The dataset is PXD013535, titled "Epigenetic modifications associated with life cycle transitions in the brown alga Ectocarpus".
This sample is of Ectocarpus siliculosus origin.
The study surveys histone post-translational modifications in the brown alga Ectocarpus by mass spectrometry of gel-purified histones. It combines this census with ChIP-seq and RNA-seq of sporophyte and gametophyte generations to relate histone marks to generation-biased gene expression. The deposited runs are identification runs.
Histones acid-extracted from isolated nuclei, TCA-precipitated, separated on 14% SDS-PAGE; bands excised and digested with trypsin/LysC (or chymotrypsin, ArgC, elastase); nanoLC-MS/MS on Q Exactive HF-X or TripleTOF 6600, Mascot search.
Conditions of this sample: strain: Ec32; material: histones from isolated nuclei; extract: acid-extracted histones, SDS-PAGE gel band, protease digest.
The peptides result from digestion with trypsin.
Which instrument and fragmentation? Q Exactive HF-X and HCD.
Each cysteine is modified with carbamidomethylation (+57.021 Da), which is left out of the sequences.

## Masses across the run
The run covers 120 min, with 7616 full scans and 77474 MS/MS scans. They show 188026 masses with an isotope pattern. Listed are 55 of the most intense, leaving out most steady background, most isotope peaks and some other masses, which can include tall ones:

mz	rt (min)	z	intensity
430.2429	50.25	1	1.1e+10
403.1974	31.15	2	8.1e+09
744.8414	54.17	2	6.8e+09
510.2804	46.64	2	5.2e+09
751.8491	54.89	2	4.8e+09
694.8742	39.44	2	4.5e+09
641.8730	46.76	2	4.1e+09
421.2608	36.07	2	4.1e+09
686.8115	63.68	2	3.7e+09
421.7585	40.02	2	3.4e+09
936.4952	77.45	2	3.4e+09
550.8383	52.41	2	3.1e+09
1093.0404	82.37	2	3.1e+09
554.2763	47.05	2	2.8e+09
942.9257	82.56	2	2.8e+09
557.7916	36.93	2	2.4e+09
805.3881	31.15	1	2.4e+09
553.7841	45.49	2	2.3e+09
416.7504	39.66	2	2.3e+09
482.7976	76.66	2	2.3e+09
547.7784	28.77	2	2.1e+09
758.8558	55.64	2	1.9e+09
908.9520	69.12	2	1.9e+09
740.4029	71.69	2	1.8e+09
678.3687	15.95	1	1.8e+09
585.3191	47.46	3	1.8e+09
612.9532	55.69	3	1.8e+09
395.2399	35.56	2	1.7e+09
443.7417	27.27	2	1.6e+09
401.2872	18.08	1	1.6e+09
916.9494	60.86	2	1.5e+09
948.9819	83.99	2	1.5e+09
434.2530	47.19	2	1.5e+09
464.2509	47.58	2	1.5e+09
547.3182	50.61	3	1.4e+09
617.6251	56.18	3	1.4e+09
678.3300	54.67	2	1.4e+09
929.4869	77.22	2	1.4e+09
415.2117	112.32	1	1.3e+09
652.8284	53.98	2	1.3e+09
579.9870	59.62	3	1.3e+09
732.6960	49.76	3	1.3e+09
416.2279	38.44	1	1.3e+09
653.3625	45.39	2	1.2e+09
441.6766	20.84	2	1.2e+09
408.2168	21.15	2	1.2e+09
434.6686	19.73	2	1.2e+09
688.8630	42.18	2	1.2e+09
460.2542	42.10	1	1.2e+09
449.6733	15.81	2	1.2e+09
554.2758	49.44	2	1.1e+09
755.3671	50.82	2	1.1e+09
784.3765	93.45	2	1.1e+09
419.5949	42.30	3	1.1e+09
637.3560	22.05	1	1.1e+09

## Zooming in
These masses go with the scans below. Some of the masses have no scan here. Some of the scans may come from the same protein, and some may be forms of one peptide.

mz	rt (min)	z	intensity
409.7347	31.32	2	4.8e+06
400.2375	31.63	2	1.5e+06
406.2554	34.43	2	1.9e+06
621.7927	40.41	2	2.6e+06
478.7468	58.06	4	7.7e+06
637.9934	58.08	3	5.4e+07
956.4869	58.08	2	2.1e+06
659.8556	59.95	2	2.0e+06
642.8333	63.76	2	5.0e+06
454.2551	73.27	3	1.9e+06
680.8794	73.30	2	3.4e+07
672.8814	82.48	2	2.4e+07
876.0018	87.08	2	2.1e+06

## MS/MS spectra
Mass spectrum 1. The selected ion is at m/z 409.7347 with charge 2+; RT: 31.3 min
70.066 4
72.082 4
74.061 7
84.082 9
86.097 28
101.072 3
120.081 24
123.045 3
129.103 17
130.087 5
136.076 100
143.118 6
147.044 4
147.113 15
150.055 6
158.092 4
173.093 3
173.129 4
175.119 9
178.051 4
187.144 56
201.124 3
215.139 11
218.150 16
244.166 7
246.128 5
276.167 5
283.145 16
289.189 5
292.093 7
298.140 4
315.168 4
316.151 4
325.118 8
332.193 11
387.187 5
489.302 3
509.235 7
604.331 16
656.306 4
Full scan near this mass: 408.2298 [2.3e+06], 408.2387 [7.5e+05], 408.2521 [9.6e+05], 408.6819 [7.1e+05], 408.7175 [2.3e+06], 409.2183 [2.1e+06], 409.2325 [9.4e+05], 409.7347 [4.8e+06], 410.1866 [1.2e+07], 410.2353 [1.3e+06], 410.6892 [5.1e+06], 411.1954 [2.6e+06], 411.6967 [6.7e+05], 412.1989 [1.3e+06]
Fragment assignments: 187.144 (a2); 86.097 (Imm-L/I); 129.103 (y1-H2O); 604.331 (y6); 218.150 (y2); 147.113 (y1); 215.139 (b2); 84.082 (Imm-K-NH3); 74.061 (a1); 130.087 (y1-NH3); 387.187 (internal SEVA); 289.189 (y3); 316.151 (internal SEV); 298.140 (internal SEV-H2O); 72.082 (Imm-V); 201.124 (y2-NH3)
Sequence: TLSEVAAK [tentative, 60%]; else other [tentative, 40%]

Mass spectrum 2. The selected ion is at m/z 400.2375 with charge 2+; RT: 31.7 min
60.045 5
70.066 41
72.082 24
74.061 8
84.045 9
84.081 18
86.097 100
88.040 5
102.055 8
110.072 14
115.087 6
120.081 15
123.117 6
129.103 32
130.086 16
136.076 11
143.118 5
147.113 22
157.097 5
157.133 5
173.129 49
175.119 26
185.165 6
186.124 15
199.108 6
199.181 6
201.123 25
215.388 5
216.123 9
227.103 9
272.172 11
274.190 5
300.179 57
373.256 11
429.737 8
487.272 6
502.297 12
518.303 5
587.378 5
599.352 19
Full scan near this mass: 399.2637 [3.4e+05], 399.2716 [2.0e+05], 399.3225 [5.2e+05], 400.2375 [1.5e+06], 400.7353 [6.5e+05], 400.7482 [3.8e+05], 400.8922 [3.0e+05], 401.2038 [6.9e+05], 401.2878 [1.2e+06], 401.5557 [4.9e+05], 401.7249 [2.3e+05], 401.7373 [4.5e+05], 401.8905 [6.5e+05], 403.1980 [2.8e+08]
Fragment assignments: 86.097 (Imm-L/I); 300.179 (y5²⁺); 173.129 (a2); 70.066 (Imm-P); 175.119 (y1); 201.123 (b2); 72.082 (Imm-V); 599.352 (y5); 502.297 (y4); 373.256 (y3); 84.045 (Imm-E-H2O); 227.103 (internal PE); 102.055 (Imm-E); 199.108 (internal PE-CO); 274.190 (y2); 60.045 (Imm-S)
Sequence: ISPEVVR [fair, 80%]; else other [speculative, 20%]

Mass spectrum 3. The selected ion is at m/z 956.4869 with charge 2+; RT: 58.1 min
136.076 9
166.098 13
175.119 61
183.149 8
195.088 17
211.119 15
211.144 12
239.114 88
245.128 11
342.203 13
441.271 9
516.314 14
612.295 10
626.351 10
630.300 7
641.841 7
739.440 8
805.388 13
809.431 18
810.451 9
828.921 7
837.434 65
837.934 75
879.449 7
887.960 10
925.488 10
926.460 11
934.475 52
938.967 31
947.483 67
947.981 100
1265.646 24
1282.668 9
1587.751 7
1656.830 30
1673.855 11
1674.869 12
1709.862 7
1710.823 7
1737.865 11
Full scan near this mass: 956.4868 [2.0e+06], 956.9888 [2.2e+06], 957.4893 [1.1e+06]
Fragment assignments: 947.981 (prec-NH3²⁺); 239.114 (b2); 837.934 (y13²⁺ M+1); 947.483 (prec-H2O²⁺); 837.434 (y13²⁺); 175.119 (y1); 1656.830 (y13-NH3); 1265.646 (y10-NH3); 809.431 (y6); 211.119 (a2); 1674.869 (y13 M+1); 245.128 (internal PF); 1737.865 (b14); 1673.855 (y13); 887.960 (y14²⁺); 612.295 (b5-H2O); 1282.668 (y10); 136.076 (Imm-Y); 630.300 (b5); 1709.862 (a14); 641.841 (y10²⁺); 879.449 (y14-NH3²⁺); 828.921 (y13-NH3²⁺)
Sequence: HTPFFPGYRPQFYVR [good, 90%]

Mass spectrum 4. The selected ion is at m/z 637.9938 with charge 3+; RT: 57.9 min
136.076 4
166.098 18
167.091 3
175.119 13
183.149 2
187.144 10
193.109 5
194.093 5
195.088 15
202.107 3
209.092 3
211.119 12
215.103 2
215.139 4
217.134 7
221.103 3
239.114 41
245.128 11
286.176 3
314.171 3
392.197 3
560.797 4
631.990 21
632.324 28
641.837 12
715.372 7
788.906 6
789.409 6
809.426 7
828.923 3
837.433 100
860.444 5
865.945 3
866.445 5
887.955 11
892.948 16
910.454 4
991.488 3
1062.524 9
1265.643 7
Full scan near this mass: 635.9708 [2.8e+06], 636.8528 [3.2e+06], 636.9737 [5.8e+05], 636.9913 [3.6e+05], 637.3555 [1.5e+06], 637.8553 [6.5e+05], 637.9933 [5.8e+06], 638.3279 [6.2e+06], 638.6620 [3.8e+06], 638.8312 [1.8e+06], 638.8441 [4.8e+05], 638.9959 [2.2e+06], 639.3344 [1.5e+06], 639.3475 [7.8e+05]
Same neutral mass as scan 3, in a different charge state and at about the same time. Recurring here: scan 3's b2, y1, y6, y10²⁺, y13²⁺ and y14²⁺.
Fragment assignments: 837.433 (y13²⁺); 239.114 (b2); 632.324 (prec-NH3³⁺); 631.990 (prec-H2O³⁺); 175.119 (y1); 211.119 (a2); 641.837 (y10²⁺); 245.128 (internal PF); 887.955 (y14²⁺); 1265.643 (y10-NH3); 217.134 (internal PF-CO); 809.426 (y6); 715.372 (y11²⁺); 789.409 (y12²⁺ M+1); 788.906 (y12²⁺); 136.076 (Imm-Y); 392.197 (internal PFF); 828.923 (y13-NH3²⁺); 221.103 (b2-H2O)
Sequence: HTPFFPGYRPQFYVR [firm, 99%]

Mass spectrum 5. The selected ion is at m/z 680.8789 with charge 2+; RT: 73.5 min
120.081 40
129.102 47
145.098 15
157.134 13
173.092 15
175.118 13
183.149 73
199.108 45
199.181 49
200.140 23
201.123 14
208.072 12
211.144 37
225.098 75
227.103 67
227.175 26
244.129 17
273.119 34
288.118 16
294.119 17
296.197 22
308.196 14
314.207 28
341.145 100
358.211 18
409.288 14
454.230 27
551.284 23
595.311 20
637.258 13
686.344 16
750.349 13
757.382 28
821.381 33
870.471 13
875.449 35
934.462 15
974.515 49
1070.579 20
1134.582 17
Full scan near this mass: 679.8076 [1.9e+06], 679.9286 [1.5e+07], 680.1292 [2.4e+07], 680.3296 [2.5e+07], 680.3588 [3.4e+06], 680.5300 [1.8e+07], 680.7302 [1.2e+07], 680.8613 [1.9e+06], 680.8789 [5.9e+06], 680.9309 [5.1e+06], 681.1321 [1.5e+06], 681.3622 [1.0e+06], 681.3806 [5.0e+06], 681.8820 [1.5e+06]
Fragment assignments: 199.181 (a2); 821.381 (y7); 757.382 (y7-CH4SO); 314.207 (b3); 227.175 (b2); 296.197 (b3-H2O); 1070.579 (y10-CH4SO); 1134.582 (y10); 686.344 (y6-CH4SO); 934.462 (y8); 750.349 (y6); 870.471 (y8-CH4SO); 175.118 (y1); 637.258 (y5)
Sequence: LISLIAIEEGM[Oxidation]R [firm, 99%]

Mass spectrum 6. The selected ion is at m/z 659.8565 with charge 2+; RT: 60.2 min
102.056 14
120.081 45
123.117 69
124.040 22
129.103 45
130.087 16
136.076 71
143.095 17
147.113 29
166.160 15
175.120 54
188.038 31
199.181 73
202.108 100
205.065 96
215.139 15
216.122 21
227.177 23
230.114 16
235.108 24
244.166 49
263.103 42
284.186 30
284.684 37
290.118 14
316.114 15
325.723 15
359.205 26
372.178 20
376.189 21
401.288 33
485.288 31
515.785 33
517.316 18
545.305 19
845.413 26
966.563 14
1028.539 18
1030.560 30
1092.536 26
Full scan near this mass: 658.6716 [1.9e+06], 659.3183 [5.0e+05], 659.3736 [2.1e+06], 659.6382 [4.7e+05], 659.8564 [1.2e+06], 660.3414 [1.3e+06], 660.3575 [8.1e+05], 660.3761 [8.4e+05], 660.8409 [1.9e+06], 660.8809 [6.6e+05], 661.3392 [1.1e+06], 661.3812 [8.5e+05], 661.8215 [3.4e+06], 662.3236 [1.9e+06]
Fragment assignments: 199.181 (a2); 175.120 (y1); 1092.536 (y10); 227.177 (b2); 545.305 (y5); 1028.539 (y10-CH4SO); 102.056 (Imm-E)
Sequence: IIDATM[Oxidation]LGAIER [good, 90%]

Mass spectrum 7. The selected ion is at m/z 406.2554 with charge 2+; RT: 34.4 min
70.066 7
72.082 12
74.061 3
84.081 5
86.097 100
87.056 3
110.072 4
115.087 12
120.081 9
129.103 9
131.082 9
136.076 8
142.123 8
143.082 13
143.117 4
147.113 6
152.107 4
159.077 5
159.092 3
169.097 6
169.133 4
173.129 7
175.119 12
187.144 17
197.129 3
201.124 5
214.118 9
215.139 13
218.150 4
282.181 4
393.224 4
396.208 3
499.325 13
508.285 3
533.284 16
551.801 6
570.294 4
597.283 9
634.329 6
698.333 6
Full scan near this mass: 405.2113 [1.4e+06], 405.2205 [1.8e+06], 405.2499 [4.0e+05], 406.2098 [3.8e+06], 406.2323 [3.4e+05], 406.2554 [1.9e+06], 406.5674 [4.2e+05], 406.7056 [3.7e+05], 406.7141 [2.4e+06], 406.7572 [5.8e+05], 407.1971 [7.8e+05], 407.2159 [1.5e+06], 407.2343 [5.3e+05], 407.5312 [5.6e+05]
Fragment assignments: 86.097 (Imm-L/I); 143.082 (b2); 499.325 (y5); 115.087 (a2); 72.082 (Imm-V); 129.103 (y1-H2O); 214.118 (b3); 70.066 (Imm-P); 169.097 (internal PA); 147.113 (y1); 84.081 (Imm-K-NH3); 201.124 (y2-NH3); 169.133 (internal VP-CO); 218.150 (y2); 282.181 (internal PAL); 197.129 (internal VP)
Sequence: AAAVPALAK [firm, 98%]

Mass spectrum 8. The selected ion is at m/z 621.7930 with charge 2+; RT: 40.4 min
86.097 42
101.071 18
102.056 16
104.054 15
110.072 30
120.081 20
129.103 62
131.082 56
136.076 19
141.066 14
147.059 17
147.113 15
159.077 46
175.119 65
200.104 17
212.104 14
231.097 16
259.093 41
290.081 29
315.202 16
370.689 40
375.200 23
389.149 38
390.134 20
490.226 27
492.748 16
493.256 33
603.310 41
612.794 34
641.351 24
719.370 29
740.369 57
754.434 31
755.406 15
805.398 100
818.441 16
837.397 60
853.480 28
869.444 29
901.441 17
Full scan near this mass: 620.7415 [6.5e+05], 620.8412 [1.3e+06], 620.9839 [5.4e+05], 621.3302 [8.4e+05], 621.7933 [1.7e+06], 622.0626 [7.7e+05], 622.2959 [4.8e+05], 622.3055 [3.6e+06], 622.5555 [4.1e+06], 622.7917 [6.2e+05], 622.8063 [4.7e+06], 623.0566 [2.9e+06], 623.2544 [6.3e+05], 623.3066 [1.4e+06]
Fragment assignments: none
Sequence: unknown

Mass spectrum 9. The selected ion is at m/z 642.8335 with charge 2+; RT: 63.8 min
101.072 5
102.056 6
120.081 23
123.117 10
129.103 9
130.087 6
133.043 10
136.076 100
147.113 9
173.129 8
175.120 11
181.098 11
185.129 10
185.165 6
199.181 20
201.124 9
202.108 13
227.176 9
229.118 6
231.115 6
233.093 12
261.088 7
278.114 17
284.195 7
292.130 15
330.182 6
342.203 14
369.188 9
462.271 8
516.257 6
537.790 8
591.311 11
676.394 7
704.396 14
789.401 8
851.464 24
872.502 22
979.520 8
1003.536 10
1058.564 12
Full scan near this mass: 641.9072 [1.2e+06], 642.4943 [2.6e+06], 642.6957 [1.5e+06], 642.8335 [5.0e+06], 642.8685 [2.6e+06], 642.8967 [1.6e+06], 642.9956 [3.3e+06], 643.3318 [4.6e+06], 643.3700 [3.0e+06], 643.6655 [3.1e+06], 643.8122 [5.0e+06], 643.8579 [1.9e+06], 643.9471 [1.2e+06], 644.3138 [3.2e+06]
Fragment assignments: 136.076 (Imm-Y); 851.464 (y7); 120.081 (Imm-F); 704.396 (y6); 591.311 (y5); 175.120 (y1); 979.520 (y8); 462.271 (y4); 102.056 (Imm-E); 101.072 (Imm-Q)
Sequence: AAYQFLESSLR [firm, 99%]

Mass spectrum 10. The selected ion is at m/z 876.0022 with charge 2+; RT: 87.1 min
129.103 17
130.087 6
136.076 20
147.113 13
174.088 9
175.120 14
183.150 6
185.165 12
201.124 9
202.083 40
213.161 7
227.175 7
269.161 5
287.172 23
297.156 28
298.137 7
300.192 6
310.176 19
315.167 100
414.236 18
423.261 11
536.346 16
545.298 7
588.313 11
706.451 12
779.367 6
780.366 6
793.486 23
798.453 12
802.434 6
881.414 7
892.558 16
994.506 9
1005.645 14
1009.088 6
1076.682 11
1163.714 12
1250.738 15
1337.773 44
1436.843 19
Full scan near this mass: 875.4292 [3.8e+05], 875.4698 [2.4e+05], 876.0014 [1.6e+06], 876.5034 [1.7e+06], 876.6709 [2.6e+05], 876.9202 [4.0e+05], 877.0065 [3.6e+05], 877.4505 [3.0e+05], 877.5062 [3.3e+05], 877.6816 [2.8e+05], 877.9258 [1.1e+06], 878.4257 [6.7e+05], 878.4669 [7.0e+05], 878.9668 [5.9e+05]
Fragment assignments: 315.167 (b3); 1337.773 (y13); 202.083 (b2); 297.156 (b3-H2O); 793.486 (y7); 287.172 (a3); 136.076 (Imm-Y); 1436.843 (y14); 310.176 (y2); 414.236 (b4); 129.103 (y1-H2O); 536.346 (y4); 892.558 (y8); 1250.738 (y12); 1005.645 (y9); 147.113 (y1); 185.165 (internal LV-CO); 1163.714 (y11); 706.451 (y6); 1076.682 (y10); 423.261 (y3); 174.088 (a2); 201.124 (internal SL); 298.137 (b3-NH3); 213.161 (internal LV); 227.175 (internal IL); 300.192 (internal SLV); 130.087 (y1-NH3)
Sequence: NSLVSSSALVSGILLYK [firm, 99%]

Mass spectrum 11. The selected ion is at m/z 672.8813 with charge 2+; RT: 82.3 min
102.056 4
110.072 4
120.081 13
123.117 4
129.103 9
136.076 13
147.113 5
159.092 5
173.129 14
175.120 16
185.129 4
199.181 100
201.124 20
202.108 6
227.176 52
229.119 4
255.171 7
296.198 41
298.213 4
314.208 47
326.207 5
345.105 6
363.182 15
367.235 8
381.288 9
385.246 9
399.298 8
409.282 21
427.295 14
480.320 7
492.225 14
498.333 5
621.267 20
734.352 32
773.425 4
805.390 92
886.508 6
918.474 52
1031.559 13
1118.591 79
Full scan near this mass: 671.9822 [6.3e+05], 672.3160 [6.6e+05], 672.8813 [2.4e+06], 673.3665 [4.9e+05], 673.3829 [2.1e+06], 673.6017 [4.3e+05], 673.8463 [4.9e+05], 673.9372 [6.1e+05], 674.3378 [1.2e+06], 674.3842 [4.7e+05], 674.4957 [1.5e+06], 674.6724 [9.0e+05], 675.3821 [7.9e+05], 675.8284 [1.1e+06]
Against scan 5, this peptide measures about 16.00 Da lighter. The peaks in common include scan 5's b2, b3 and y1. Moved by the same mass: that scan's y5 to 621.267, y6 to 734.352, y7 to 805.390, y8 to 918.474, y10 to 1118.591.
Fragment assignments: 199.181 (a2); 805.390 (y7); 1118.591 (y10); 918.474 (y8); 227.176 (b2); 314.208 (b3); 296.198 (b3-H2O); 734.352 (y6); 409.282 (b4-H2O); 201.124 (internal IS); 621.267 (y5); 175.120 (y1); 363.182 (y3); 427.295 (b4); 173.129 (internal IS-CO); 492.225 (y4); 1031.559 (y9); 385.246 (internal SLIA); 399.298 (a4); 102.056 (Imm-E); 185.129 (internal IA); 298.213 (internal LIA)
Sequence: LISLIAIEEGMR [firm, 99%]

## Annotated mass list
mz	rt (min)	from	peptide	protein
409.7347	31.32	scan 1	TLSEVAAK (uncertain)	CPC7, if the peptide is right
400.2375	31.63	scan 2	ISPEVVR (uncertain)	CPC7, if the peptide is right
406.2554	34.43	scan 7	AAAVPALAK	CPC7
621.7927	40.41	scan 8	unknown	-
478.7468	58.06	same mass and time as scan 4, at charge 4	HTPFFPGYRPQFYVR	tufA
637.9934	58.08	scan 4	HTPFFPGYRPQFYVR	tufA
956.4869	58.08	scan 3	HTPFFPGYRPQFYVR	tufA
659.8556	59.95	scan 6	IIDATM[Oxidation]LGAIER	CPC7
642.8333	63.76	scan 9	AAYQFLESSLR	CPC7
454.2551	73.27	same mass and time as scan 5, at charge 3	LISLIAIEEGM[Oxidation]R	tufA
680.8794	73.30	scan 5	LISLIAIEEGM[Oxidation]R	tufA
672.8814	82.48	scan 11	LISLIAIEEGMR	tufA
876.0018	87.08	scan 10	NSLVSSSALVSGILLYK	CPC7

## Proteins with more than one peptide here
- Scans 3, 4, 5 and 11: 2 peptides of Elongation factor Tu, chloroplastic (tufA, D1J725). These scans cover residues 330-344 and 378-389 of its 409 residues.
- Scans 6, 7, 9 and 10: 4 peptides of Coatomer subunit gamma (CPC7, D7FHC8). These scans cover residues 19-30, 40-56, 139-149 and 378-386 of its 806 residues. Scans 1 and 2 may belong here too.